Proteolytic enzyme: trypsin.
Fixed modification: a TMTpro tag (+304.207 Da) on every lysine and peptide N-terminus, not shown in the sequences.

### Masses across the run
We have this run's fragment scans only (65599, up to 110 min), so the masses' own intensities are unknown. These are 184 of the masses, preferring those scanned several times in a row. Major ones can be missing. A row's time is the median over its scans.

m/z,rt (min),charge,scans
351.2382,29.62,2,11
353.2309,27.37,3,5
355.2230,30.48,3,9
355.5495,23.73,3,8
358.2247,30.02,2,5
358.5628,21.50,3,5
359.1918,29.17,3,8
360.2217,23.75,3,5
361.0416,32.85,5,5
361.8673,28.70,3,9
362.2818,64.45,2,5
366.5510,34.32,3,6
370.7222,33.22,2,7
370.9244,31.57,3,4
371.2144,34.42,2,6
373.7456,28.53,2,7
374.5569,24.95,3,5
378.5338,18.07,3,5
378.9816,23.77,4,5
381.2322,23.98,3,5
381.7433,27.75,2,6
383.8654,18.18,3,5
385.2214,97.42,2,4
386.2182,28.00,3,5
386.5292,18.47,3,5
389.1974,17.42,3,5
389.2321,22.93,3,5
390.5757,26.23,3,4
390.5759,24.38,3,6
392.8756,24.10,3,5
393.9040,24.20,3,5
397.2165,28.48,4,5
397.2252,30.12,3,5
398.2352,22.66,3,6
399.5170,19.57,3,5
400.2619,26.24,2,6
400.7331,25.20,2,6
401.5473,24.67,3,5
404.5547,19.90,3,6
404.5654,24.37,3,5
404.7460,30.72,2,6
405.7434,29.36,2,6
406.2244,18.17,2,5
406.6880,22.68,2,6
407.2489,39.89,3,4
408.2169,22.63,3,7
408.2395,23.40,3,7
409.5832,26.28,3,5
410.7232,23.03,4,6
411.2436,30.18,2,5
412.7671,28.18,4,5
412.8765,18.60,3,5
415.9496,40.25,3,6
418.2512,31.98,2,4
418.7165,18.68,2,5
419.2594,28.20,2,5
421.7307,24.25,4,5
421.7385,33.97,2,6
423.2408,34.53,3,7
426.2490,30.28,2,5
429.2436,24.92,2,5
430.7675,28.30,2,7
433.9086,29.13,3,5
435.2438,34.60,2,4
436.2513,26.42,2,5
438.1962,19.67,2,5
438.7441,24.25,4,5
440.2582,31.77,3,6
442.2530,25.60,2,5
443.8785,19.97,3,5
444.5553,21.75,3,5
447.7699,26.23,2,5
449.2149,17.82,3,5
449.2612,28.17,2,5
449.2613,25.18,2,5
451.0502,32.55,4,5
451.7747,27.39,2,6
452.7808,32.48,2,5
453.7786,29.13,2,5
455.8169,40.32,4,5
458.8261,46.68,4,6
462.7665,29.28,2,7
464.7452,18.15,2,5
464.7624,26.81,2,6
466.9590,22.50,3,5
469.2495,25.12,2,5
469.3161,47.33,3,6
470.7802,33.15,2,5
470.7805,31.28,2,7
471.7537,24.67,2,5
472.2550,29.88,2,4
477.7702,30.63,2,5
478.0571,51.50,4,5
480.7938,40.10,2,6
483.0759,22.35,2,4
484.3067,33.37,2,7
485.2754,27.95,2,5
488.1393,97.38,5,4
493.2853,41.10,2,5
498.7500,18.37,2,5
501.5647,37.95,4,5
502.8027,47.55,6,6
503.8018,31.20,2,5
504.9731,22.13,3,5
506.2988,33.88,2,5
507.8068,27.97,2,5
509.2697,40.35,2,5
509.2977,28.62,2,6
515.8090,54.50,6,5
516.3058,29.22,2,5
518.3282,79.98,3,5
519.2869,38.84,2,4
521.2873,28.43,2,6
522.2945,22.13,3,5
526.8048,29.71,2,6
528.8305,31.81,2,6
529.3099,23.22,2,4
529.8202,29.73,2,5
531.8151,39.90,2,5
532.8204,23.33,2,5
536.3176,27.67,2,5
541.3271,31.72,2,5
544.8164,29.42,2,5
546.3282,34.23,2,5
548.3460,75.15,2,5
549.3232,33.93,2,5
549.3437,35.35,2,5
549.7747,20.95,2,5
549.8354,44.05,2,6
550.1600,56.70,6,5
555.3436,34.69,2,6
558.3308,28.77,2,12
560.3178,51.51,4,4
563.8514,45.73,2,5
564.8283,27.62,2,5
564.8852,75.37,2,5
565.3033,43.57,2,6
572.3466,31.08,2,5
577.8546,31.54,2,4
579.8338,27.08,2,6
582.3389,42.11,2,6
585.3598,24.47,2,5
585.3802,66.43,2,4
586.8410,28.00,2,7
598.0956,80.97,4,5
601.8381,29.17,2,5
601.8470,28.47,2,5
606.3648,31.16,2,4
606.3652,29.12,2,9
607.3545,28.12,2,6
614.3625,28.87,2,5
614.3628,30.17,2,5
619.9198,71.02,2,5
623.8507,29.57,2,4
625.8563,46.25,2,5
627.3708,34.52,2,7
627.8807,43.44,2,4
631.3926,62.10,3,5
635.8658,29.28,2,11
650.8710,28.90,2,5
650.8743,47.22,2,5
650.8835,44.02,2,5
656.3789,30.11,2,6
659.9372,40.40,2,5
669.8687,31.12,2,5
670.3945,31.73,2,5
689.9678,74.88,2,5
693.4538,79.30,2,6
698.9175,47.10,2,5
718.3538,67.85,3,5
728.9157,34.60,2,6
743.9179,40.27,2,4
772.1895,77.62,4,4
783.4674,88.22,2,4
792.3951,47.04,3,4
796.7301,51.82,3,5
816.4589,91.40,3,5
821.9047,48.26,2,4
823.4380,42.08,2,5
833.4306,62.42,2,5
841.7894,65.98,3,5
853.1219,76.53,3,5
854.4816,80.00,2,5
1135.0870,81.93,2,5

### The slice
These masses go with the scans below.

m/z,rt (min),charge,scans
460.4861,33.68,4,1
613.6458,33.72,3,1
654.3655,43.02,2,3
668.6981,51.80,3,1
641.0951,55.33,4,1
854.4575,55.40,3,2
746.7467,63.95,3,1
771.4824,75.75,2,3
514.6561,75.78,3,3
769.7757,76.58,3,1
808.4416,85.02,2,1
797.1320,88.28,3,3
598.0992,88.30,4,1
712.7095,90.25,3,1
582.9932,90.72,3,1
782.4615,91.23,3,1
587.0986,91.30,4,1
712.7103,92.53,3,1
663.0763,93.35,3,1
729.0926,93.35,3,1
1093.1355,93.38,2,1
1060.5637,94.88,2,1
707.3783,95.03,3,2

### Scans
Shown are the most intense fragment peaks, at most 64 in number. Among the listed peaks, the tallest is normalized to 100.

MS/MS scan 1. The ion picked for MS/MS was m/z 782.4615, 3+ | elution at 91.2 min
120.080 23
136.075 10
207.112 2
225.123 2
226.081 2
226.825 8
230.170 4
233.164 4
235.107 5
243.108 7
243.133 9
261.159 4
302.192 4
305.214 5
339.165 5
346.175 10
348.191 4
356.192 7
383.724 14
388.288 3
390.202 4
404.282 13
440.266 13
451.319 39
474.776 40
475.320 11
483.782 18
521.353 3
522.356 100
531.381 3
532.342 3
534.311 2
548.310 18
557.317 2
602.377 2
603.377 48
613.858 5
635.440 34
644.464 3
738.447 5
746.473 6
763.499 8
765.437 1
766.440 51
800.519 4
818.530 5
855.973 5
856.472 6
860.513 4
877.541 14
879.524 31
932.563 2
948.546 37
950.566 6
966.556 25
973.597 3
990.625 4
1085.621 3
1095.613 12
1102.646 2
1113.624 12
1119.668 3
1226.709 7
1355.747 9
Likeliest peptide: VAQYISFLELNQIAK
Est. probability: 0.99
Ions assigned:
120.080 23 <F immonium>
136.075 10 <Y immonium>
207.112 2 <internal SF-CO>
225.123 2 <internal LE-H2O>
226.081 2 <?>
226.825 8 <?>
230.170 4 <?>
233.164 4 <internal FL-CO>
235.107 5 <internal SF>
243.108 7 <internal NQ>
243.133 9 <internal LE>
261.159 4 <internal FL>
302.192 4 <?>
305.214 5 <cleaved tag>
339.165 5 <?>
346.175 10 <?>
348.191 4 <internal ISF>
356.192 7 <internal LNQ>
383.724 14 <?>
388.288 3 <?>
390.202 4 <internal FLE>
404.282 13 <b1>
440.266 13 <?>
451.319 39 <y1>
474.776 40 <?>
475.320 11 <b2>
483.782 18 <?>
521.353 3 <?>
522.356 100 <y2>
531.381 3 <?>
532.342 3 <?>
534.311 2 <?>
548.310 18 <?>
557.317 2 <?>
602.377 2 <?>
603.377 48 <b3>
613.858 5 <?>
635.440 34 <y3>
644.464 3 <?>
738.447 5 <a4>
746.473 6 <y4-NH3>
763.499 8 <y4>
765.437 1 <?>
766.440 51 <b4>
800.519 4 <?>
818.530 5 <?>
855.973 5 <?>
856.472 6 <?>
860.513 4 <y5-NH3>
877.541 14 <y5>
879.524 31 <b5>
932.563 2 <?>
948.546 37 <b6-H2O>
950.566 6 <?>
966.556 25 <b6>
973.597 3 <y6-NH3>
990.625 4 <y6>
1085.621 3 <?>
1095.613 12 <b7-H2O>
1102.646 2 <y7-NH3>
1113.624 12 <b7>
1119.668 3 <y7>
1226.709 7 <b8>
1355.747 9 <b9>

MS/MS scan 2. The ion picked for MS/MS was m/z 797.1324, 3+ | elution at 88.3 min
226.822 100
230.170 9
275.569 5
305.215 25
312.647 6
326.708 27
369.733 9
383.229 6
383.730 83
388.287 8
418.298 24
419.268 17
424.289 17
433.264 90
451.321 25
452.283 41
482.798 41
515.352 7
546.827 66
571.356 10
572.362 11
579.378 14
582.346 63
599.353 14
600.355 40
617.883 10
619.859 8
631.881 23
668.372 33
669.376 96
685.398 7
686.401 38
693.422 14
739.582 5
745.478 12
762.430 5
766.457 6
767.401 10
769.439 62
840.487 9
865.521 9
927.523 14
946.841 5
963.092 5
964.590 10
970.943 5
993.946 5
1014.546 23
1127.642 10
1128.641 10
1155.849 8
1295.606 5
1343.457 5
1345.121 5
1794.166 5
Likeliest peptide: LPHNVVQAVISSFNQK
Est. probability: 0.99
Ions assigned:
226.822 100 <?>
230.170 9 <?>
275.569 5 <?>
305.215 25 <cleaved tag>
312.647 6 <?>
326.708 27 <b3++>
369.733 9 <?>
383.229 6 <?>
383.730 83 <b4++>
388.287 8 <?>
418.298 24 <b1>
419.268 17 <?>
424.289 17 <?>
433.264 90 <b5++>
451.321 25 <y1>
452.283 41 <?>
482.798 41 <b6++>
515.352 7 <b2>
546.827 66 <b7++>
571.356 10 <?>
572.362 11 <?>
579.378 14 <y2>
582.346 63 <b8++>
599.353 14 <?>
600.355 40 <?>
617.883 10 <?>
619.859 8 <?>
631.881 23 <b9++>
668.372 33 <?>
669.376 96 <?>
685.398 7 <?>
686.401 38 <?>
693.422 14 <y3>
739.582 5 <?>
745.478 12 <?>
762.430 5 <?>
766.457 6 <b4>
767.401 10 <?>
769.439 62 <?>
840.487 9 <y4>
865.521 9 <b5>
927.523 14 <y5>
946.841 5 <?>
963.092 5 <?>
964.590 10 <b6>
970.943 5 <?>
993.946 5 <?>
1014.546 23 <y6>
1127.642 10 <y7>
1128.641 10 <y7 isotope>
1155.849 8 <?>
1295.606 5 <?>
1343.457 5 <?>
1345.121 5 <?>
1794.166 5 <?>

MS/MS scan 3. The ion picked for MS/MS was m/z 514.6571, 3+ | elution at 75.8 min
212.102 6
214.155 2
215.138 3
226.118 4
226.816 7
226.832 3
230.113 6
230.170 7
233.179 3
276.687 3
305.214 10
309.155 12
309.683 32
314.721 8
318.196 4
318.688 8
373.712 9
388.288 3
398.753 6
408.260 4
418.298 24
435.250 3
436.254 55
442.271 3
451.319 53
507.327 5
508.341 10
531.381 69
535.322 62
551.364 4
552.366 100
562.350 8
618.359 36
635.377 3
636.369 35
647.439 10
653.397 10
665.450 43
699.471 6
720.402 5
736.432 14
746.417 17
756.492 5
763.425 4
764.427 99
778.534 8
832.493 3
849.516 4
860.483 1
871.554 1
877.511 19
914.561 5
Likeliest peptide: MVTQILTK
Est. probability: 0.99
Ions assigned:
212.102 6 <internal TQ-H2O>
214.155 2 <?>
215.138 3 <internal LT>
226.118 4 <?>
226.816 7 <?>
226.832 3 <?>
230.113 6 <internal TQ>
230.170 7 <?>
233.179 3 <?>
276.687 3 <y2++>
305.214 10 <cleaved tag>
309.155 12 <?>
309.683 32 <?>
314.721 8 <?>
318.196 4 <?>
318.688 8 <?>
373.712 9 <?>
388.288 3 <?>
398.753 6 <?>
408.260 4 <a1>
418.298 24 <?>
435.250 3 <?>
436.254 55 <b1>
442.271 3 <?>
451.319 53 <y1>
507.327 5 <a2>
508.341 10 <?>
531.381 69 <?>
535.322 62 <b2>
551.364 4 <?>
552.366 100 <y2>
562.350 8 <?>
618.359 36 <b3-H2O>
635.377 3 <?>
636.369 35 <b3>
647.439 10 <y3-H2O>
653.397 10 <?>
665.450 43 <y3>
699.471 6 <?>
720.402 5 <?>
736.432 14 <a4>
746.417 17 <b4-H2O>
756.492 5 <?>
763.425 4 <?>
764.427 99 <b4>
778.534 8 <y4>
832.493 3 <?>
849.516 4 <a5>
860.483 1 <b5-NH3>
871.554 1 <?>
877.511 19 <b5>
914.561 5 <?>

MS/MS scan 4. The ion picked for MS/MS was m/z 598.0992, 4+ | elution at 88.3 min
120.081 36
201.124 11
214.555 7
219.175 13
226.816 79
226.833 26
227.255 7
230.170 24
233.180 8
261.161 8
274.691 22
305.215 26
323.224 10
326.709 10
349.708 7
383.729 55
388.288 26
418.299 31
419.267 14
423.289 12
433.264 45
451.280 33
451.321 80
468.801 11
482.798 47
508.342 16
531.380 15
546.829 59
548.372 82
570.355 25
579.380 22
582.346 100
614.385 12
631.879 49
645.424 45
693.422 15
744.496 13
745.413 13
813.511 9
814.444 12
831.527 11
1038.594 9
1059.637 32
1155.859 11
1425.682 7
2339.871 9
The same neutral mass as scan 2, in a different charge state and at about the same time. The peaks in common include scan 2's b5++, b6++, b7++, b8++, b9++, y1, y2 and y3.
Likeliest peptide: LPHNVVQAVISSFNQK
Est. probability: 0.99
Ions assigned:
120.081 36 <F immonium>
201.124 11 <internal IS>
214.555 7 <?>
219.175 13 <?>
226.816 79 <?>
226.833 26 <?>
227.255 7 <?>
230.170 24 <?>
233.180 8 <?>
261.161 8 <?>
274.691 22 <?>
305.215 26 <cleaved tag>
323.224 10 <?>
326.709 10 <b3++>
349.708 7 <?>
383.729 55 <b4++>
388.288 26 <?>
418.299 31 <b1>
419.267 14 <?>
423.289 12 <?>
433.264 45 <b5++>
451.280 33 <?>
451.321 80 <y1>
468.801 11 <?>
482.798 47 <b6++>
508.342 16 <?>
531.380 15 <?>
546.829 59 <b7++>
548.372 82 <?>
570.355 25 <?>
579.380 22 <y2>
582.346 100 <b8++>
614.385 12 <?>
631.879 49 <b9++>
645.424 45 <?>
693.422 15 <y3>
744.496 13 <?>
745.413 13 <?>
813.511 9 <?>
814.444 12 <?>
831.527 11 <?>
1038.594 9 <?>
1059.637 32 <?>
1155.859 11 <?>
1425.682 7 <?>
2339.871 9 <?>

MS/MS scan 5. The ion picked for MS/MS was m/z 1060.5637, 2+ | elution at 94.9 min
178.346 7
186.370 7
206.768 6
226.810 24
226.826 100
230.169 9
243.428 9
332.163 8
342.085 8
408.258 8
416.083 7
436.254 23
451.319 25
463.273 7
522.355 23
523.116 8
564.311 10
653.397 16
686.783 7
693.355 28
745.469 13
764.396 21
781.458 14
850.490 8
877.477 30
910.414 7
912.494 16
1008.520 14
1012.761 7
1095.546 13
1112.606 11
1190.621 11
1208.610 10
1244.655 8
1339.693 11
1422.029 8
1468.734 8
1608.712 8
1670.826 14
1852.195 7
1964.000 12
Likeliest peptide: MQEALMSLMQMAK
Est. probability: 0.99
Ions assigned:
178.346 7 <?>
186.370 7 <?>
206.768 6 <?>
226.810 24 <?>
226.826 100 <?>
230.169 9 <?>
243.428 9 <?>
332.163 8 <internal LMS>
342.085 8 <?>
408.258 8 <a1>
416.083 7 <?>
436.254 23 <b1>
451.319 25 <y1>
463.273 7 <?>
522.355 23 <y2>
523.116 8 <?>
564.311 10 <b2>
653.397 16 <y3>
686.783 7 <?>
693.355 28 <b3>
745.469 13 <?>
764.396 21 <b4>
781.458 14 <y4>
850.490 8 <?>
877.477 30 <b5>
910.414 7 <?>
912.494 16 <y5>
1008.520 14 <b6>
1012.761 7 <?>
1095.546 13 <b7>
1112.606 11 <y7>
1190.621 11 <b8-H2O>
1208.610 10 <?>
1244.655 8 <?>
1339.693 11 <?>
1422.029 8 <?>
1468.734 8 <?>
1608.712 8 <?>
1670.826 14 <?>
1852.195 7 <?>
1964.000 12 <?>

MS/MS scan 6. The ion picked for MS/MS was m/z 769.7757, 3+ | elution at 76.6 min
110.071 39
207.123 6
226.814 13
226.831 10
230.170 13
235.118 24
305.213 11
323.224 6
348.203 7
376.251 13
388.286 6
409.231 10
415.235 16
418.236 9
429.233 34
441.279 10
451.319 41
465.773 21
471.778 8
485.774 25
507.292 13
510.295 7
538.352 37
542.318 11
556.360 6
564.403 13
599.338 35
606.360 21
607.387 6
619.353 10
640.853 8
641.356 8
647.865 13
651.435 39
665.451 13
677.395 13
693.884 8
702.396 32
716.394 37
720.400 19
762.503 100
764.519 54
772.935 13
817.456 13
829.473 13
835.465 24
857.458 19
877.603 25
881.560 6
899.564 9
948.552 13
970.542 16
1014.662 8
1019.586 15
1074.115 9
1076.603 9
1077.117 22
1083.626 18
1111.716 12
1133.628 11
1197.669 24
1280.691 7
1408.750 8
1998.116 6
Likeliest peptide: AMVAGTLANFQHPTLK
Est. probability: 0.99
Ions assigned:
110.071 39 <H immonium>
207.123 6 <?>
226.814 13 <?>
226.831 10 <?>
230.170 13 <?>
235.118 24 <?>
305.213 11 <cleaved tag>
323.224 6 <?>
348.203 7 <?>
376.251 13 <b1>
388.286 6 <?>
409.231 10 <?>
415.235 16 <?>
418.236 9 <?>
429.233 34 <?>
441.279 10 <y5-H2O++>
451.319 41 <y1>
465.773 21 <?>
471.778 8 <?>
485.774 25 <?>
507.292 13 <b2>
510.295 7 <?>
538.352 37 <?>
542.318 11 <?>
556.360 6 <?>
564.403 13 <y2>
599.338 35 <?>
606.360 21 <b3>
607.387 6 <?>
619.353 10 <?>
640.853 8 <?>
641.356 8 <?>
647.865 13 <?>
651.435 39 <?>
665.451 13 <y3>
677.395 13 <b4>
693.884 8 <?>
702.396 32 <?>
716.394 37 <?>
720.400 19 <?>
762.503 100 <y4>
764.519 54 <?>
772.935 13 <?>
817.456 13 <b6-H2O>
829.473 13 <?>
835.465 24 <b6>
857.458 19 <?>
877.603 25 <?>
881.560 6 <y5-H2O>
899.564 9 <y5>
948.552 13 <b7>
970.542 16 <?>
1014.662 8 <?>
1019.586 15 <b8>
1074.115 9 <?>
1076.603 9 <?>
1077.117 22 <?>
1083.626 18 <?>
1111.716 12 <?>
1133.628 11 <b9>
1197.669 24 <?>
1280.691 7 <b10>
1408.750 8 <b11>
1998.116 6 <?>
Probable co-eluting peptide: WQTHLINPHIILSK, 3+, precursor 770.13. Ions: y2 538.352, b2 619.353, y3 651.435, b3 720.400, y4 764.519, b4 857.458, y5 877.603, b5 970.542, y6 1014.662, b6 1083.626, y7 1111.716, b7 1197.669

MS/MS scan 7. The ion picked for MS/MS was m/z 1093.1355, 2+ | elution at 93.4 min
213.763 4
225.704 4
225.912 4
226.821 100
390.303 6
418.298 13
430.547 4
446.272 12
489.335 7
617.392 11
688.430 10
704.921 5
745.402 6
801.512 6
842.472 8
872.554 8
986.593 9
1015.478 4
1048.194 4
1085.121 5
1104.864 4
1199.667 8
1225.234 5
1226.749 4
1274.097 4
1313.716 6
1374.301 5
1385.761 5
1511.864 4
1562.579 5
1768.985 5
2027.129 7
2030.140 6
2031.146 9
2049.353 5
Likeliest peptide: LAQALANPLFPALDSALR
Est. probability: 0.99
Ions assigned:
213.763 4 <?>
225.704 4 <?>
225.912 4 <?>
226.821 100 <?>
390.303 6 <a1>
418.298 13 <b1>
430.547 4 <?>
446.272 12 <y4>
489.335 7 <b2>
617.392 11 <b3>
688.430 10 <b4>
704.921 5 <?>
745.402 6 <?>
801.512 6 <b5>
842.472 8 <y8>
872.554 8 <b6>
986.593 9 <b7>
1015.478 4 <?>
1048.194 4 <?>
1085.121 5 <?>
1104.864 4 <?>
1199.667 8 <y11>
1225.234 5 <?>
1226.749 4 <?>
1274.097 4 <?>
1313.716 6 <y12>
1374.301 5 <?>
1385.761 5 <?>
1511.864 4 <?>
1562.579 5 <?>
1768.985 5 <?>
2027.129 7 <?>
2030.140 6 <?>
2031.146 9 <?>
2049.353 5 <?>

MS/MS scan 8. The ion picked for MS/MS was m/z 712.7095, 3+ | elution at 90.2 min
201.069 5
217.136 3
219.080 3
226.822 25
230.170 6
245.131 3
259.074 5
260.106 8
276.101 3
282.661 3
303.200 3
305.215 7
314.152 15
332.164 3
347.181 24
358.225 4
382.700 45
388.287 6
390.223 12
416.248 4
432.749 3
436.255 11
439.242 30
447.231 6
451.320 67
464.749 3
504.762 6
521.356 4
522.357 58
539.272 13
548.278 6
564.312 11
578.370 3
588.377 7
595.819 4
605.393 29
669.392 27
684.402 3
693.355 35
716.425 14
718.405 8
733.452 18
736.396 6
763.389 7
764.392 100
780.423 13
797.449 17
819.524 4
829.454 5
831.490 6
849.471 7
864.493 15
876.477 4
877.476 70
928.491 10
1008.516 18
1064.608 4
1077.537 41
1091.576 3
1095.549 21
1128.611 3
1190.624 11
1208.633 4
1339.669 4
Compared with scan 5, this peptide measures about 15.99 Da heavier. The peaks in common include that scan's b2, b3, b4, b5, b6, b7, y1 and y2. Moved by the same mass: scan 5's y3 to 669.392, y4 to 797.449, y5 to 928.491, y7 to 1128.611.
Likeliest peptide: MQEALMSLMQM(+15.99)AK
Est. probability: 0.99
Ions assigned:
201.069 5 <internal MS-H2O>
217.136 3 <internal LM-CO>
219.080 3 <internal MS>
226.822 25 <?>
230.170 6 <?>
245.131 3 <internal LM>
259.074 5 <?>
260.106 8 <internal MQ>
276.101 3 <internal QM(+15.99)>
282.661 3 <?>
303.200 3 <?>
305.215 7 <cleaved tag>
314.152 15 <internal LMS-H2O>
332.164 3 <internal LMS>
347.181 24 <?>
358.225 4 <?>
382.700 45 <?>
388.287 6 <?>
390.223 12 <?>
416.248 4 <?>
432.749 3 <y5-CH4SO++>
436.255 11 <b1>
439.242 30 <?>
447.231 6 <?>
451.320 67 <y1>
464.749 3 <y5++>
504.762 6 <?>
521.356 4 <?>
522.357 58 <y2>
539.272 13 <?>
548.278 6 <?>
564.312 11 <b2>
578.370 3 <?>
588.377 7 <?>
595.819 4 <?>
605.393 29 <y3-CH4SO>
669.392 27 <y3>
684.402 3 <?>
693.355 35 <b3>
716.425 14 <?>
718.405 8 <?>
733.452 18 <y4-CH4SO>
736.396 6 <a4>
763.389 7 <?>
764.392 100 <b4>
780.423 13 <y4-NH3>
797.449 17 <y4>
819.524 4 <?>
829.454 5 <?>
831.490 6 <?>
849.471 7 <?>
864.493 15 <y5-CH4SO>
876.477 4 <?>
877.476 70 <b5>
928.491 10 <y5>
1008.516 18 <b6>
1064.608 4 <y7-CH4SO>
1077.537 41 <b7-H2O>
1091.576 3 <?>
1095.549 21 <b7>
1128.611 3 <y7>
1190.624 11 <b8-H2O>
1208.633 4 <b8>
1339.669 4 <b9>

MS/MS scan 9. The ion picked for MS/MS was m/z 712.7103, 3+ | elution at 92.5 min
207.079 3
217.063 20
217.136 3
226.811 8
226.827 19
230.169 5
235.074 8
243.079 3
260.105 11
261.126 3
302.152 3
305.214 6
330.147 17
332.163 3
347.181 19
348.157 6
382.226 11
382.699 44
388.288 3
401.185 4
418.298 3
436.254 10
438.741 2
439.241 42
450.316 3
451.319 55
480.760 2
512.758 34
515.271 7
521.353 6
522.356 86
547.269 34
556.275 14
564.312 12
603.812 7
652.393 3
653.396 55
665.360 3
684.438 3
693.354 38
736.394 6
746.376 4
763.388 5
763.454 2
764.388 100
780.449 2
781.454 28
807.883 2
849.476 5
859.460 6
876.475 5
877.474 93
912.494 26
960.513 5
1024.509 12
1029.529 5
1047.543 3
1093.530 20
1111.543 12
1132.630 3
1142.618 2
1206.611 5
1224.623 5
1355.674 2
Same precursor as scan 8, but 2 min later. A modification may sit on another residue here, which would move the fragments between the two sites. Shared peaks include scan 8's b1, b2, b3, b4, b5, y1 and y2.
Likeliest peptide: MQEALM(+15.99)SLMQMAK
Est. probability: 0.99
Ions assigned:
207.079 3 <internal M(+15.99)S-CO>
217.063 20 <internal M(+15.99)S-H2O>
217.136 3 <?>
226.811 8 <?>
226.827 19 <?>
230.169 5 <?>
235.074 8 <internal M(+15.99)S>
243.079 3 <?>
260.105 11 <internal MQ>
261.126 3 <internal LM(+15.99)>
302.152 3 <?>
305.214 6 <cleaved tag>
330.147 17 <internal LM(+15.99)S-H2O>
332.163 3 <internal ALM(+15.99)>
347.181 19 <?>
348.157 6 <internal LM(+15.99)S>
382.226 11 <?>
382.699 44 <?>
388.288 3 <?>
401.185 4 <?>
418.298 3 <?>
436.254 10 <b1>
438.741 2 <?>
439.241 42 <?>
450.316 3 <?>
451.319 55 <y1>
480.760 2 <?>
512.758 34 <?>
515.271 7 <?>
521.353 6 <?>
522.356 86 <y2>
547.269 34 <?>
556.275 14 <?>
564.312 12 <b2>
603.812 7 <?>
652.393 3 <?>
653.396 55 <y3>
665.360 3 <a3>
684.438 3 <?>
693.354 38 <b3>
736.394 6 <a4>
746.376 4 <b4-H2O>
763.388 5 <?>
763.454 2 <?>
764.388 100 <b4>
780.449 2 <?>
781.454 28 <y4>
807.883 2 <?>
849.476 5 <a5>
859.460 6 <b5-H2O>
876.475 5 <?>
877.474 93 <b5>
912.494 26 <y5>
960.513 5 <b6-CH4SO>
1024.509 12 <b6>
1029.529 5 <?>
1047.543 3 <b7-CH4SO>
1093.530 20 <b7-H2O>
1111.543 12 <b7>
1132.630 3 <?>
1142.618 2 <?>
1206.611 5 <b8-H2O>
1224.623 5 <b8>
1355.674 2 <b9>

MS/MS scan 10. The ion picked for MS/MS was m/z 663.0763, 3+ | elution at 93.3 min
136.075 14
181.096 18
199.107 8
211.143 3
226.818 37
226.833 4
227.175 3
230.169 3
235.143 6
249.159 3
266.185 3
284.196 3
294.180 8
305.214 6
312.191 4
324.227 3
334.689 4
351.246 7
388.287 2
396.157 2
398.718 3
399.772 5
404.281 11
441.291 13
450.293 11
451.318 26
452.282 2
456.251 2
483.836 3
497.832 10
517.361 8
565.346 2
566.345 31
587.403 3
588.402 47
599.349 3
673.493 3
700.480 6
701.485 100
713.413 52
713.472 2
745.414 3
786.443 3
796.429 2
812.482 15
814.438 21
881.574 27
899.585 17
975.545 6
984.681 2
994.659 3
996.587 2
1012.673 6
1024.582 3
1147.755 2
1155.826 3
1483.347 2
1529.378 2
Likeliest peptide: VLALPTLYVFDK
Est. probability: 0.99
Ions assigned:
136.075 14 <Y immonium>
181.096 18 <internal PT-H2O>
199.107 8 <internal PT>
211.143 3 <internal LP>
226.818 37 <?>
226.833 4 <?>
227.175 3 <?>
230.169 3 <?>
235.143 6 <?>
249.159 3 <?>
266.185 3 <?>
284.196 3 <?>
294.180 8 <internal LPT-H2O>
305.214 6 <cleaved tag>
312.191 4 <internal LPT>
324.227 3 <?>
334.689 4 <?>
351.246 7 <?>
388.287 2 <?>
396.157 2 <?>
398.718 3 <?>
399.772 5 <?>
404.281 11 <b1>
441.291 13 <?>
450.293 11 <?>
451.318 26 <y1>
452.282 2 <?>
456.251 2 <?>
483.836 3 <?>
497.832 10 <?>
517.361 8 <b2>
565.346 2 <?>
566.345 31 <y2>
587.403 3 <?>
588.402 47 <b3>
599.349 3 <?>
673.493 3 <a4>
700.480 6 <?>
701.485 100 <b4>
713.413 52 <y3>
713.472 2 <?>
745.414 3 <?>
786.443 3 <?>
796.429 2 <?>
812.482 15 <y4>
814.438 21 <?>
881.574 27 <b6-H2O>
899.585 17 <b6>
975.545 6 <y5>
984.681 2 <?>
994.659 3 <b7-H2O>
996.587 2 <?>
1012.673 6 <b7>
1024.582 3 <?>
1147.755 2 <?>
1155.826 3 <?>
1483.347 2 <?>
1529.378 2 <?>

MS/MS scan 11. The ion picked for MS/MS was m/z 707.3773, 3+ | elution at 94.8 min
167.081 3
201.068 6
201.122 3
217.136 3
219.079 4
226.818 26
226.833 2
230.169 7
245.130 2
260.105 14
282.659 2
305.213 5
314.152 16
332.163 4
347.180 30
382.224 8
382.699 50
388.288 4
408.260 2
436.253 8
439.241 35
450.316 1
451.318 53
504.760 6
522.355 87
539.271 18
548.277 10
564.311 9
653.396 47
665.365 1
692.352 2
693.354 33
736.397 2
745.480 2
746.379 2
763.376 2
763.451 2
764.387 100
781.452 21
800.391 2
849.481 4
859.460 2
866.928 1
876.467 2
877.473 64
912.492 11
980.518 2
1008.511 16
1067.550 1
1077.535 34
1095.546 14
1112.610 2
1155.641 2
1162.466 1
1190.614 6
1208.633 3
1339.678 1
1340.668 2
The same neutral mass as scan 5, at another charge and at about the same time. Recurring here: scan 5's b6, b7, y1, y2, y3, y4, y5 and y7.
Likeliest peptide: MQEALMSLMQMAK
Est. probability: 0.99
Ions assigned:
167.081 3 <?>
201.068 6 <internal MS-H2O>
201.122 3 <internal SL>
217.136 3 <internal LM-CO>
219.079 4 <internal MS>
226.818 26 <?>
226.833 2 <?>
230.169 7 <?>
245.130 2 <internal LM>
260.105 14 <internal MQ>
282.659 2 <?>
305.213 5 <cleaved tag>
314.152 16 <internal LMS-H2O>
332.163 4 <internal LMS>
347.180 30 <?>
382.224 8 <?>
382.699 50 <?>
388.288 4 <?>
408.260 2 <a1>
436.253 8 <b1>
439.241 35 <?>
450.316 1 <?>
451.318 53 <y1>
504.760 6 <?>
522.355 87 <y2>
539.271 18 <?>
548.277 10 <?>
564.311 9 <b2>
653.396 47 <y3>
665.365 1 <a3>
692.352 2 <?>
693.354 33 <b3>
736.397 2 <a4>
745.480 2 <?>
746.379 2 <b4-H2O>
763.376 2 <?>
763.451 2 <?>
764.387 100 <b4>
781.452 21 <y4>
800.391 2 <?>
849.481 4 <a5>
859.460 2 <b5-H2O>
866.928 1 <?>
876.467 2 <?>
877.473 64 <b5>
912.492 11 <y5>
980.518 2 <a6>
1008.511 16 <b6>
1067.550 1 <a7>
1077.535 34 <b7-H2O>
1095.546 14 <b7>
1112.610 2 <y7>
1155.641 2 <?>
1162.466 1 <?>
1190.614 6 <b8-H2O>
1208.633 3 <b8>
1339.678 1 <b9>
1340.668 2 <?>

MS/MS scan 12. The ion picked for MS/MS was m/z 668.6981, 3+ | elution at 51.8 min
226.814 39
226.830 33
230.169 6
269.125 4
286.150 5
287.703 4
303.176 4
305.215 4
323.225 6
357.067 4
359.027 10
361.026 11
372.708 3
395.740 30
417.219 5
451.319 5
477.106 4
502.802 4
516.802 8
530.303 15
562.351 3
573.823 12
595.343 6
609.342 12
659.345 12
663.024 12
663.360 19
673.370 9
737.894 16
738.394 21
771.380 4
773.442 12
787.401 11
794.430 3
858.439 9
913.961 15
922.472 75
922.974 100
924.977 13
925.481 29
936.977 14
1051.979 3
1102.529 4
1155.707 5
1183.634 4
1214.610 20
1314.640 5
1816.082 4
Likeliest peptide: IRTDLENAQELNQR
Est. probability: 0.99
Ions assigned:
226.814 39 <?>
226.830 33 <?>
230.169 6 <?>
269.125 4 <?>
286.150 5 <y2-NH3>
287.703 4 <b2++>
303.176 4 <y2>
305.215 4 <cleaved tag>
323.225 6 <?>
357.067 4 <?>
359.027 10 <?>
361.026 11 <?>
372.708 3 <?>
395.740 30 <b4++>
417.219 5 <y3>
451.319 5 <?>
477.106 4 <?>
502.802 4 <?>
516.802 8 <b6++>
530.303 15 <y4>
562.351 3 <?>
573.823 12 <b7++>
595.343 6 <?>
609.342 12 <b8++>
659.345 12 <y5>
663.024 12 <precursor-NH3+++>
663.360 19 <precursor-NH3+++ isotope>
673.370 9 <b9++>
737.894 16 <b10++>
738.394 21 <b10++ isotope>
771.380 4 <?>
773.442 12 <b4-NH3>
787.401 11 <y6>
794.430 3 <b11++>
858.439 9 <y7>
913.961 15 <?>
922.472 75 <?>
922.974 100 <?>
924.977 13 <?>
925.481 29 <?>
936.977 14 <?>
1051.979 3 <?>
1102.529 4 <?>
1155.707 5 <?>
1183.634 4 <?>
1214.610 20 <y10>
1314.640 5 <?>
1816.082 4 <?>

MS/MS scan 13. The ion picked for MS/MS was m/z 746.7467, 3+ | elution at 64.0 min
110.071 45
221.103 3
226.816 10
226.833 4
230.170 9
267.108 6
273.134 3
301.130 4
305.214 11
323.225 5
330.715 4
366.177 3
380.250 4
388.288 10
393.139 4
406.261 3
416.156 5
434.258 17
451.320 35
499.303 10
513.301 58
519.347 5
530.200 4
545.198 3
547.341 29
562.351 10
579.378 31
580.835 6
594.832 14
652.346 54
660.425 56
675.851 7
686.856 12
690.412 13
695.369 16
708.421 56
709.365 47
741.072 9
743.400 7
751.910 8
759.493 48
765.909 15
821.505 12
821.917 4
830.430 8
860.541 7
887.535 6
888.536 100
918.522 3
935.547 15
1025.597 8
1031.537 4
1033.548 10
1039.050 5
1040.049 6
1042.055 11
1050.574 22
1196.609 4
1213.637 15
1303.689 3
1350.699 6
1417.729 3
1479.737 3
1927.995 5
Likeliest peptide: EILVEHYDNIEQK
Est. probability: 0.99
Ions assigned:
110.071 45 <H immonium>
221.103 3 <?>
226.816 10 <?>
226.833 4 <?>
230.170 9 <?>
267.108 6 <internal EH>
273.134 3 <internal HY-CO>
301.130 4 <internal HY>
305.214 11 <cleaved tag>
323.225 5 <?>
330.715 4 <?>
366.177 3 <internal VEH>
380.250 4 <?>
388.288 10 <?>
393.139 4 <internal YDN>
406.261 3 <a1>
416.156 5 <internal HYD>
434.258 17 <b1>
451.320 35 <y1>
499.303 10 <?>
513.301 58 <b6++>
519.347 5 <a2>
530.200 4 <internal HYDN>
545.198 3 <internal EHYD>
547.341 29 <b2>
562.351 10 <y2-NH3>
579.378 31 <y2>
580.835 6 <?>
594.832 14 <b7++>
652.346 54 <b8++>
660.425 56 <b3>
675.851 7 <y8++>
686.856 12 <?>
690.412 13 <y3-H2O>
695.369 16 <?>
708.421 56 <y3>
709.365 47 <b9++>
741.072 9 <precursor-NH3+++>
743.400 7 <?>
751.910 8 <?>
759.493 48 <b4>
765.909 15 <b10++>
821.505 12 <y4>
821.917 4 <b11-NH3++>
830.430 8 <b11++>
860.541 7 <a5>
887.535 6 <?>
888.536 100 <b5>
918.522 3 <y5-NH3>
935.547 15 <y5>
1025.597 8 <b6>
1031.537 4 <?>
1033.548 10 <y6-NH3>
1039.050 5 <?>
1040.049 6 <?>
1042.055 11 <?>
1050.574 22 <y6>
1196.609 4 <y7-NH3>
1213.637 15 <y7>
1303.689 3 <b8>
1350.699 6 <y8>
1417.729 3 <b9>
1479.737 3 <y9>
1927.995 5 <?>

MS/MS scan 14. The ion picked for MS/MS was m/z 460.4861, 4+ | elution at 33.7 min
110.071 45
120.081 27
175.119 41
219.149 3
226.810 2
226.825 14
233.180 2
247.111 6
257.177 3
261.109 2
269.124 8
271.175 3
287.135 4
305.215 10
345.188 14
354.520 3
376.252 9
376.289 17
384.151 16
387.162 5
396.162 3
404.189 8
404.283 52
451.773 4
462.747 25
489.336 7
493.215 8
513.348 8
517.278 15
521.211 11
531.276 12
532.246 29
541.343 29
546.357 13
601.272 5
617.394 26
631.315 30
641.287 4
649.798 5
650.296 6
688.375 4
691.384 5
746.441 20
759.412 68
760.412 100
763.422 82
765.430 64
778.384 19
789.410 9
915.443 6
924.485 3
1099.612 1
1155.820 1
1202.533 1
Likeliest peptide: VHPGNDHFVQNDR
Est. probability: 0.99
Ions assigned:
110.071 45 <H immonium>
120.081 27 <F immonium>
175.119 41 <y1>
219.149 3 <?>
226.810 2 <?>
226.825 14 <?>
233.180 2 <?>
247.111 6 <?>
257.177 3 <?>
261.109 2 <?>
269.124 8 <internal PGN>
271.175 3 <b2++>
287.135 4 <?>
305.215 10 <cleaved tag>
345.188 14 <?>
354.520 3 <b7+++>
376.252 9 <?>
376.289 17 <a1>
384.151 16 <internal PGND>
387.162 5 <y3-NH3>
396.162 3 <?>
404.189 8 <y3>
404.283 52 <b1>
451.773 4 <?>
462.747 25 <b6++>
489.336 7 <?>
493.215 8 <?>
513.348 8 <a2>
517.278 15 <?>
521.211 11 <internal PGNDH>
531.276 12 <b7++>
532.246 29 <y4>
541.343 29 <b2>
546.357 13 <?>
601.272 5 <y10++>
617.394 26 <?>
631.315 30 <y5>
641.287 4 <y11-NH3++>
649.798 5 <y11++>
650.296 6 <y11++ isotope>
688.375 4 <?>
691.384 5 <?>
746.441 20 <?>
759.412 68 <?>
760.412 100 <?>
763.422 82 <?>
765.430 64 <?>
778.384 19 <y6>
789.410 9 <?>
915.443 6 <y7>
924.485 3 <b6>
1099.612 1 <?>
1155.820 1 <?>
1202.533 1 <?>

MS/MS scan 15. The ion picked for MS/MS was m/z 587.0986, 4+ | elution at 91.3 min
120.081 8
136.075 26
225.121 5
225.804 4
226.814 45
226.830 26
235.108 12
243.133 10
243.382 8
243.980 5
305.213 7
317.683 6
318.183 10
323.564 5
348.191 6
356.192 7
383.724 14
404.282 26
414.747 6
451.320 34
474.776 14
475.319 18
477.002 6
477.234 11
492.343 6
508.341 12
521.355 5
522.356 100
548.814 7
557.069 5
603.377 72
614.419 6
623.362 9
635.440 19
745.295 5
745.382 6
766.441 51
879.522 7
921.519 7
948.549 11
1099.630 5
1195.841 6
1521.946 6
Same neutral mass as scan 1, in a different charge state and at about the same time. The peaks in common include that scan's b1, b2, b3, b4, b5, y1, y2 and y3.
Likeliest peptide: VAQYISFLELNQIAK
Est. probability: 0.99
Ions assigned:
120.081 8 <F immonium>
136.075 26 <Y immonium>
225.121 5 <internal LE-H2O>
225.804 4 <?>
226.814 45 <?>
226.830 26 <?>
235.108 12 <internal SF>
243.133 10 <internal LE>
243.382 8 <?>
243.980 5 <?>
305.213 7 <cleaved tag>
317.683 6 <?>
318.183 10 <?>
323.564 5 <?>
348.191 6 <internal ISF>
356.192 7 <internal LNQ>
383.724 14 <?>
404.282 26 <b1>
414.747 6 <?>
451.320 34 <y1>
474.776 14 <?>
475.319 18 <b2>
477.002 6 <?>
477.234 11 <internal SFLE>
492.343 6 <?>
508.341 12 <?>
521.355 5 <?>
522.356 100 <y2>
548.814 7 <?>
557.069 5 <?>
603.377 72 <b3>
614.419 6 <?>
623.362 9 <?>
635.440 19 <y3>
745.295 5 <?>
745.382 6 <?>
766.441 51 <b4>
879.522 7 <b5>
921.519 7 <?>
948.549 11 <b6-H2O>
1099.630 5 <?>
1195.841 6 <?>
1521.946 6 <?>

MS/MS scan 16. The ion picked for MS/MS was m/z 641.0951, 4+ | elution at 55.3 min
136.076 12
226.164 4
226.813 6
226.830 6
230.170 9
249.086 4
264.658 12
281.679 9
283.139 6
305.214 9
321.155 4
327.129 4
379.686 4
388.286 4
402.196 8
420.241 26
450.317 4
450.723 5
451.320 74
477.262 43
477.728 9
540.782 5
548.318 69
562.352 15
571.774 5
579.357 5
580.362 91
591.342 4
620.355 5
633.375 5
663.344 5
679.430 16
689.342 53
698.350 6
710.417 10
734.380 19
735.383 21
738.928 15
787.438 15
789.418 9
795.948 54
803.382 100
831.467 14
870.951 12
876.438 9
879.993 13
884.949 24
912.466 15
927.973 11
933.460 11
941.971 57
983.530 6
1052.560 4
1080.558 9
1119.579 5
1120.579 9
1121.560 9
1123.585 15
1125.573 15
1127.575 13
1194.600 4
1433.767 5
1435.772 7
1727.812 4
Likeliest peptide: DGPDNPANGPRPLYNVEK
Est. probability: 0.99
Ions assigned:
136.076 12 <Y immonium>
226.164 4 <y1++>
226.813 6 <?>
226.830 6 <?>
230.170 9 <?>
249.086 4 <?>
264.658 12 <?>
281.679 9 <y2-H2O++>
283.139 6 <internal NPA>
305.214 9 <cleaved tag>
321.155 4 <?>
327.129 4 <internal PDN>
379.686 4 <?>
388.286 4 <?>
402.196 8 <?>
420.241 26 <b1>
450.317 4 <?>
450.723 5 <?>
451.320 74 <y1>
477.262 43 <b2>
477.728 9 <?>
540.782 5 <?>
548.318 69 <?>
562.352 15 <y2-H2O>
571.774 5 <?>
579.357 5 <?>
580.362 91 <y2>
591.342 4 <?>
620.355 5 <?>
633.375 5 <?>
663.344 5 <?>
679.430 16 <y3>
689.342 53 <b4>
698.350 6 <b11++>
710.417 10 <y9++>
734.380 19 <?>
735.383 21 <?>
738.928 15 <y10++>
787.438 15 <y11-NH3++>
789.418 9 <?>
795.948 54 <y11++>
803.382 100 <b5>
831.467 14 <y12++>
870.951 12 <?>
876.438 9 <b14-NH3++>
879.993 13 <y13++>
884.949 24 <b14++>
912.466 15 <?>
927.973 11 <?>
933.460 11 <b15-NH3++>
941.971 57 <b15++>
983.530 6 <?>
1052.560 4 <?>
1080.558 9 <?>
1119.579 5 <?>
1120.579 9 <?>
1121.560 9 <?>
1123.585 15 <?>
1125.573 15 <?>
1127.575 13 <?>
1194.600 4 <?>
1433.767 5 <?>
1435.772 7 <?>
1727.812 4 <?>
Probable co-eluting peptide: LSDDPIYR, 2+, precursor 641.85. Ions: y4 548.318, b3 620.355, y5 663.344, b4 735.383

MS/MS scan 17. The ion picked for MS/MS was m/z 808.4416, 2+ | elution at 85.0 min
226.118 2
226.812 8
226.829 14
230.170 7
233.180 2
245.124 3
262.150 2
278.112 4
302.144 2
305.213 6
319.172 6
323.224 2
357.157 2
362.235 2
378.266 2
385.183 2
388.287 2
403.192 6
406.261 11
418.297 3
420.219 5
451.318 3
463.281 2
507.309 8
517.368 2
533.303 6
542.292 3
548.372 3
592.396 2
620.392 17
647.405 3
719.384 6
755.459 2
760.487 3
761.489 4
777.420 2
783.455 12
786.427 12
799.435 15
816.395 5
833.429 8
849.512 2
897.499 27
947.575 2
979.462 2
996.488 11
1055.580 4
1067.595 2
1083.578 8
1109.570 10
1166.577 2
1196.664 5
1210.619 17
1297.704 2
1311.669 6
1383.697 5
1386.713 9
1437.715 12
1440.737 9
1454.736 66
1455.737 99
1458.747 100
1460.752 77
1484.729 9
Likeliest peptide: TTLYNWLTGSR
Est. probability: 0.99
Ions assigned:
226.118 2 <?>
226.812 8 <?>
226.829 14 <?>
230.170 7 <?>
233.180 2 <?>
245.124 3 <y2-NH3>
262.150 2 <y2>
278.112 4 <?>
302.144 2 <y3-NH3>
305.213 6 <cleaved tag>
319.172 6 <y3>
323.224 2 <?>
357.157 2 <?>
362.235 2 <?>
378.266 2 <a1>
385.183 2 <?>
388.287 2 <?>
403.192 6 <y4-NH3>
406.261 11 <b1>
418.297 3 <?>
420.219 5 <y4>
451.318 3 <?>
463.281 2 <?>
507.309 8 <b2>
517.368 2 <?>
533.303 6 <y5>
542.292 3 <?>
548.372 3 <?>
592.396 2 <a3>
620.392 17 <b3>
647.405 3 <?>
719.384 6 <y6>
755.459 2 <a4>
760.487 3 <?>
761.489 4 <?>
777.420 2 <?>
783.455 12 <b4>
786.427 12 <?>
799.435 15 <precursor-H2O++>
816.395 5 <y7-NH3>
833.429 8 <y7>
849.512 2 <?>
897.499 27 <b5>
947.575 2 <?>
979.462 2 <y8-NH3>
996.488 11 <y8>
1055.580 4 <a6>
1067.595 2 <?>
1083.578 8 <b6>
1109.570 10 <y9>
1166.577 2 <?>
1196.664 5 <b7>
1210.619 17 <y10>
1297.704 2 <b8>
1311.669 6 <?>
1383.697 5 <?>
1386.713 9 <?>
1437.715 12 <?>
1440.737 9 <?>
1454.736 66 <?>
1455.737 99 <?>
1458.747 100 <?>
1460.752 77 <?>
1484.729 9 <?>

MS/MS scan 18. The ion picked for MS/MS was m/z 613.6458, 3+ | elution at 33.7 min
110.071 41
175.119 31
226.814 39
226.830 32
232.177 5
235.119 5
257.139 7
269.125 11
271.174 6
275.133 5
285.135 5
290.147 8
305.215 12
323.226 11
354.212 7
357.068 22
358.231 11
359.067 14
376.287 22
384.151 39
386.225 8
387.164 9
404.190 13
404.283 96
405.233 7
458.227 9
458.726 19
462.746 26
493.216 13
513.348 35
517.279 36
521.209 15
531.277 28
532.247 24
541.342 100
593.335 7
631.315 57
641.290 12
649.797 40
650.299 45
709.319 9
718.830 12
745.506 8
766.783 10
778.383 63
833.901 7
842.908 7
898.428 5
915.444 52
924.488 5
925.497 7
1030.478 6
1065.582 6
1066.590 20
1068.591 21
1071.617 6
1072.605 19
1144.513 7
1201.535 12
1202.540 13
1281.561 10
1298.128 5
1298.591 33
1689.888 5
Same neutral mass as scan 14, in a different charge state and at about the same time. Recurring here: scan 14's b7++, y1, y3, y4, y5, y6, y7 and y11++.
Likeliest peptide: VHPGNDHFVQNDR
Est. probability: 0.99
Ions assigned:
110.071 41 <H immonium>
175.119 31 <y1>
226.814 39 <?>
226.830 32 <?>
232.177 5 <?>
235.119 5 <internal HP>
257.139 7 <internal HF-CO>
269.125 11 <internal PGN>
271.174 6 <b2++>
275.133 5 <?>
285.135 5 <internal HF>
290.147 8 <y2>
305.215 12 <cleaved tag>
323.226 11 <?>
354.212 7 <?>
357.068 22 <?>
358.231 11 <?>
359.067 14 <?>
376.287 22 <a1>
384.151 39 <internal PGND>
386.225 8 <?>
387.164 9 <y3-NH3>
404.190 13 <y3>
404.283 96 <b1>
405.233 7 <b5++>
458.227 9 <y7++>
458.726 19 <?>
462.746 26 <b6++>
493.216 13 <?>
513.348 35 <a2>
517.279 36 <?>
521.209 15 <internal PGNDH>
531.277 28 <b7++>
532.247 24 <y4>
541.342 100 <b2>
593.335 7 <?>
631.315 57 <y5>
641.290 12 <y11-NH3++>
649.797 40 <y11++>
650.299 45 <y11++ isotope>
709.319 9 <y12-H2O++>
718.830 12 <?>
745.506 8 <?>
766.783 10 <?>
778.383 63 <y6>
833.901 7 <?>
842.908 7 <?>
898.428 5 <?>
915.444 52 <y7>
924.488 5 <b6>
925.497 7 <?>
1030.478 6 <y8>
1065.582 6 <?>
1066.590 20 <?>
1068.591 21 <?>
1071.617 6 <?>
1072.605 19 <?>
1144.513 7 <y9>
1201.535 12 <y10>
1202.540 13 <y10 isotope>
1281.561 10 <y11-NH3>
1298.128 5 <?>
1298.591 33 <y11>
1689.888 5 <?>

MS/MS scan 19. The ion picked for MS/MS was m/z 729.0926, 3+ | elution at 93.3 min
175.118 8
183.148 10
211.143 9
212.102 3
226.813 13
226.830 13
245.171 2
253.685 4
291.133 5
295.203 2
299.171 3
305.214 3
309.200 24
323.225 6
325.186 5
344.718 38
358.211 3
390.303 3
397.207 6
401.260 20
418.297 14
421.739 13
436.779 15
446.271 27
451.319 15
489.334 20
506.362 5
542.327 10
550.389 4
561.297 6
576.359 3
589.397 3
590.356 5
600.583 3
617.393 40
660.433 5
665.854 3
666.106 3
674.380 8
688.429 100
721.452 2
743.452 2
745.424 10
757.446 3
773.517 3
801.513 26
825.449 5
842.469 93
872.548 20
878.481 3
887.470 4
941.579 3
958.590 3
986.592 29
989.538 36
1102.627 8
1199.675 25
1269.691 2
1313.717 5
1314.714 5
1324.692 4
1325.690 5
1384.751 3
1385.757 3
Same neutral mass as scan 7, in a different charge state and at about the same time. Recurring here: scan 7's b4, b5, b6, b7, y4, y8, y11 and y12.
Likeliest peptide: LAQALANPLFPALDSALR
Est. probability: 0.99
Ions assigned:
175.118 8 <y1>
183.148 10 <internal PL-CO>
211.143 9 <internal PL>
212.102 3 <internal NP>
226.813 13 <?>
226.830 13 <?>
245.171 2 <?>
253.685 4 <?>
291.133 5 <?>
295.203 2 <?>
299.171 3 <internal LAN>
305.214 3 <cleaved tag>
309.200 24 <?>
323.225 6 <?>
325.186 5 <internal NPL>
344.718 38 <?>
358.211 3 <internal PLF>
390.303 3 <a1>
397.207 6 <internal PALD>
401.260 20 <?>
418.297 14 <b1>
421.739 13 <y8++>
436.779 15 <?>
446.271 27 <y4>
451.319 15 <?>
489.334 20 <b2>
506.362 5 <?>
542.327 10 <?>
550.389 4 <?>
561.297 6 <y5>
576.359 3 <?>
589.397 3 <a3>
590.356 5 <?>
600.583 3 <?>
617.393 40 <b3>
660.433 5 <a4>
665.854 3 <?>
666.106 3 <?>
674.380 8 <y6>
688.429 100 <b4>
721.452 2 <?>
743.452 2 <?>
745.424 10 <y7>
757.446 3 <?>
773.517 3 <a5>
801.513 26 <b5>
825.449 5 <y8-NH3>
842.469 93 <y8>
872.548 20 <b6>
878.481 3 <?>
887.470 4 <?>
941.579 3 <?>
958.590 3 <?>
986.592 29 <b7>
989.538 36 <y9>
1102.627 8 <y10>
1199.675 25 <y11>
1269.691 2 <?>
1313.717 5 <y12>
1314.714 5 <y12 isotope>
1324.692 4 <?>
1325.690 5 <?>
1384.751 3 <y13>
1385.757 3 <y13 isotope>

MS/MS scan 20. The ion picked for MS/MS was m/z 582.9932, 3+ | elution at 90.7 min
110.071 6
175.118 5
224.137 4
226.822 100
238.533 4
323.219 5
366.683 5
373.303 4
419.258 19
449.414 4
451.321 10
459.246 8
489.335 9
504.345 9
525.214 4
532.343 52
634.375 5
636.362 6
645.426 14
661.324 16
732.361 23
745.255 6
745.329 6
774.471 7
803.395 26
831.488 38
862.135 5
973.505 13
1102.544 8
Likeliest peptide: NLIEGIAAAMHFR
Est. probability: 0.99
Ions assigned:
110.071 6 <H immonium>
175.118 5 <y1>
224.137 4 <?>
226.822 100 <?>
238.533 4 <?>
323.219 5 <?>
366.683 5 <y6++>
373.303 4 <?>
419.258 19 <b1>
449.414 4 <?>
451.321 10 <?>
459.246 8 <y3>
489.335 9 <?>
504.345 9 <a2>
525.214 4 <?>
532.343 52 <b2>
634.375 5 <?>
636.362 6 <?>
645.426 14 <b3>
661.324 16 <y5>
732.361 23 <y6>
745.255 6 <?>
745.329 6 <?>
774.471 7 <b4>
803.395 26 <y7>
831.488 38 <b5>
862.135 5 <?>
973.505 13 <y9>
1102.544 8 <y10>

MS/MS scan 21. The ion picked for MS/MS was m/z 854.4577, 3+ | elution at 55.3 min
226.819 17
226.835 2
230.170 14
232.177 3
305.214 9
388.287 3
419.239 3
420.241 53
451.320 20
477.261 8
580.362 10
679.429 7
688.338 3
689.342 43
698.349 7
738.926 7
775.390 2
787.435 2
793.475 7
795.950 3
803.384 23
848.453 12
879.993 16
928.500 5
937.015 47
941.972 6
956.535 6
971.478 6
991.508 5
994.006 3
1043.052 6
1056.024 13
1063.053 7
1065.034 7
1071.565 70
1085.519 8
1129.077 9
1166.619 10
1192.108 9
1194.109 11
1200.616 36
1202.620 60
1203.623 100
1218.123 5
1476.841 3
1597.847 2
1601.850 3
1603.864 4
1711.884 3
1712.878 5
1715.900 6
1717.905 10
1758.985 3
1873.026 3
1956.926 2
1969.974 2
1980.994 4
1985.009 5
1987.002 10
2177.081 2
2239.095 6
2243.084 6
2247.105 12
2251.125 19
The same neutral mass as scan 16, at another charge and at about the same time. Shared peaks include scan 16's b11++, b15++, y1, y2, y3, y10++, y11++ and y13++.
Likeliest peptide: DGPDNPANGPRPLYNVEK
Est. probability: 0.99
Ions assigned:
226.819 17 <?>
226.835 2 <?>
230.170 14 <?>
232.177 3 <?>
305.214 9 <cleaved tag>
388.287 3 <?>
419.239 3 <?>
420.241 53 <b1>
451.320 20 <y1>
477.261 8 <b2>
580.362 10 <y2>
679.429 7 <y3>
688.338 3 <?>
689.342 43 <b4>
698.349 7 <b11++>
738.926 7 <y10++>
775.390 2 <a5>
787.435 2 <y11-NH3++>
793.475 7 <y4>
795.950 3 <y11++>
803.384 23 <b5>
848.453 12 <precursor-H2O+++>
879.993 16 <y13++>
928.500 5 <y14-NH3++>
937.015 47 <y14++>
941.972 6 <b15++>
956.535 6 <y5>
971.478 6 <b7>
991.508 5 <b16++>
994.006 3 <?>
1043.052 6 <y16++>
1056.024 13 <b17++>
1063.053 7 <y17-NH3++>
1065.034 7 <?>
1071.565 70 <y17++>
1085.519 8 <b8>
1129.077 9 <?>
1166.619 10 <?>
1192.108 9 <?>
1194.109 11 <?>
1200.616 36 <?>
1202.620 60 <?>
1203.623 100 <?>
1218.123 5 <?>
1476.841 3 <y10>
1597.847 2 <?>
1601.850 3 <?>
1603.864 4 <?>
1711.884 3 <?>
1712.878 5 <?>
1715.900 6 <?>
1717.905 10 <?>
1758.985 3 <y13>
1873.026 3 <y14>
1956.926 2 <?>
1969.974 2 <?>
1980.994 4 <?>
1985.009 5 <?>
1987.002 10 <?>
2177.081 2 <?>
2239.095 6 <?>
2243.084 6 <?>
2247.105 12 <?>
2251.125 19 <?>

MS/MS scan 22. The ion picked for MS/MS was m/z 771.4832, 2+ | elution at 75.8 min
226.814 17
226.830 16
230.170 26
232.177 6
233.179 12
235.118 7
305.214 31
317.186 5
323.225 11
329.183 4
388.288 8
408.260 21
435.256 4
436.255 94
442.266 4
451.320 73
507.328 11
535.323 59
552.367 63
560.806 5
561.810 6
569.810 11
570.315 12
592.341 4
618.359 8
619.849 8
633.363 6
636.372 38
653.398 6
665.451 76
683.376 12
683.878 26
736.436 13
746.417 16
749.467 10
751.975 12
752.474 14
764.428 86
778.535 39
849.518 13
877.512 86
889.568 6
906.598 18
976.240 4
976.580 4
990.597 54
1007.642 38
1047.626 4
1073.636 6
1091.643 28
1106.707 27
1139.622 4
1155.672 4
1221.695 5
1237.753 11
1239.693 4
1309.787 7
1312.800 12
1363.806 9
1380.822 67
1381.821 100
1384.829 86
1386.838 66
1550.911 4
The same neutral mass as scan 3, at another charge and at about the same time. Recurring here: scan 3's b2, b3, b4, b5, y1, y2, y3 and y4.
Likeliest peptide: MVTQILTK
Est. probability: 0.99
Ions assigned:
226.814 17 <?>
226.830 16 <?>
230.170 26 <?>
232.177 6 <?>
233.179 12 <?>
235.118 7 <?>
305.214 31 <cleaved tag>
317.186 5 <?>
323.225 11 <?>
329.183 4 <internal VTQ>
388.288 8 <?>
408.260 21 <a1>
435.256 4 <?>
436.255 94 <b1>
442.266 4 <internal VTQI>
451.320 73 <y1>
507.328 11 <a2>
535.323 59 <b2>
552.367 63 <y2>
560.806 5 <?>
561.810 6 <?>
569.810 11 <?>
570.315 12 <?>
592.341 4 <?>
618.359 8 <b3-H2O>
619.849 8 <?>
633.363 6 <?>
636.372 38 <b3>
653.398 6 <?>
665.451 76 <y3>
683.376 12 <?>
683.878 26 <?>
736.436 13 <a4>
746.417 16 <b4-H2O>
749.467 10 <?>
751.975 12 <?>
752.474 14 <?>
764.428 86 <b4>
778.535 39 <y4>
849.518 13 <a5>
877.512 86 <b5>
889.568 6 <y5-NH3>
906.598 18 <y5>
976.240 4 <?>
976.580 4 <?>
990.597 54 <b6>
1007.642 38 <y6>
1047.626 4 <?>
1073.636 6 <b7-H2O>
1091.643 28 <b7>
1106.707 27 <y7>
1139.622 4 <?>
1155.672 4 <?>
1221.695 5 <?>
1237.753 11 <?>
1239.693 4 <?>
1309.787 7 <?>
1312.800 12 <?>
1363.806 9 <?>
1380.822 67 <?>
1381.821 100 <?>
1384.829 86 <?>
1386.838 66 <?>
1550.911 4 <?>

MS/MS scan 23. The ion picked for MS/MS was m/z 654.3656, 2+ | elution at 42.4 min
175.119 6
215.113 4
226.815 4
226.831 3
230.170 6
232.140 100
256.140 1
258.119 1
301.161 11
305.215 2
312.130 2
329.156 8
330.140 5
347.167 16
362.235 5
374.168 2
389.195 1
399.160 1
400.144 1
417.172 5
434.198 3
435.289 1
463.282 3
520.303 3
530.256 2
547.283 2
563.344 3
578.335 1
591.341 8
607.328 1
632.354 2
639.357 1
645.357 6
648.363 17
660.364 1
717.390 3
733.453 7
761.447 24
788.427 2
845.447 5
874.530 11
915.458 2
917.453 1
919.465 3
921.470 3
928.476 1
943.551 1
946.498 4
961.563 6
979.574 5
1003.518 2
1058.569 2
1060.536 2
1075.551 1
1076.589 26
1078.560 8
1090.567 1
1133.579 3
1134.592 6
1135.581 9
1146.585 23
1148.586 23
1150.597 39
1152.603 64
Likeliest peptide: GTGAGIISN(+0.98)GR
Est. probability: 0.99
Ions assigned:
175.119 6 <y1>
215.113 4 <y2-NH3>
226.815 4 <?>
226.831 3 <?>
230.170 6 <?>
232.140 100 <y2>
256.140 1 <?>
258.119 1 <?>
301.161 11 <?>
305.215 2 <cleaved tag>
312.130 2 <?>
329.156 8 <y3-H2O>
330.140 5 <y3-NH3>
347.167 16 <y3>
362.235 5 <b1>
374.168 2 <?>
389.195 1 <?>
399.160 1 <?>
400.144 1 <?>
417.172 5 <y4-NH3>
434.198 3 <y4>
435.289 1 <a2>
463.282 3 <b2>
520.303 3 <b3>
530.256 2 <y5-NH3>
547.283 2 <y5>
563.344 3 <a4>
578.335 1 <?>
591.341 8 <b4>
607.328 1 <?>
632.354 2 <?>
639.357 1 <?>
645.357 6 <precursor-H2O++>
648.363 17 <b5>
660.364 1 <y6>
717.390 3 <y7>
733.453 7 <a6>
761.447 24 <b6>
788.427 2 <y8>
845.447 5 <y9>
874.530 11 <b7>
915.458 2 <?>
917.453 1 <?>
919.465 3 <?>
921.470 3 <?>
928.476 1 <y10-H2O>
943.551 1 <b8-H2O>
946.498 4 <y10>
961.563 6 <b8>
979.574 5 <?>
1003.518 2 <?>
1058.569 2 <b9-H2O>
1060.536 2 <?>
1075.551 1 <?>
1076.589 26 <b9>
1078.560 8 <?>
1090.567 1 <?>
1133.579 3 <?>
1134.592 6 <?>
1135.581 9 <?>
1146.585 23 <?>
1148.586 23 <?>
1150.597 39 <?>
1152.603 64 <?>

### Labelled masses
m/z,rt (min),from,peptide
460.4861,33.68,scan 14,VHPGNDHFVQNDR
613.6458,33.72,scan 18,VHPGNDHFVQNDR
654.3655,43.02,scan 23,GTGAGIISN(+0.98)GR
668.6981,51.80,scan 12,IRTDLENAQELNQR
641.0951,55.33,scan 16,DGPDNPANGPRPLYNVEK
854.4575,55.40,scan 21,DGPDNPANGPRPLYNVEK
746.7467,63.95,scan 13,EILVEHYDNIEQK
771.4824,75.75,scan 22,MVTQILTK
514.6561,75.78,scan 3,MVTQILTK
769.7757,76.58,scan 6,AMVAGTLANFQHPTLK
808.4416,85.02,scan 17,TTLYNWLTGSR
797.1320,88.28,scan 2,LPHNVVQAVISSFNQK
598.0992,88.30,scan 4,LPHNVVQAVISSFNQK
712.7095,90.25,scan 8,MQEALMSLMQM(+15.99)AK
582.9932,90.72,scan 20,NLIEGIAAAMHFR
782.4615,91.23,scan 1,VAQYISFLELNQIAK
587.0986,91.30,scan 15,VAQYISFLELNQIAK
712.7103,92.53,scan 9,MQEALM(+15.99)SLMQMAK
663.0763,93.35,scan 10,VLALPTLYVFDK
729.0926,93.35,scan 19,LAQALANPLFPALDSALR
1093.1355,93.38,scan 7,LAQALANPLFPALDSALR
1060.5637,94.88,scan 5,MQEALMSLMQMAK
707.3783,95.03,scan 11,MQEALMSLMQMAK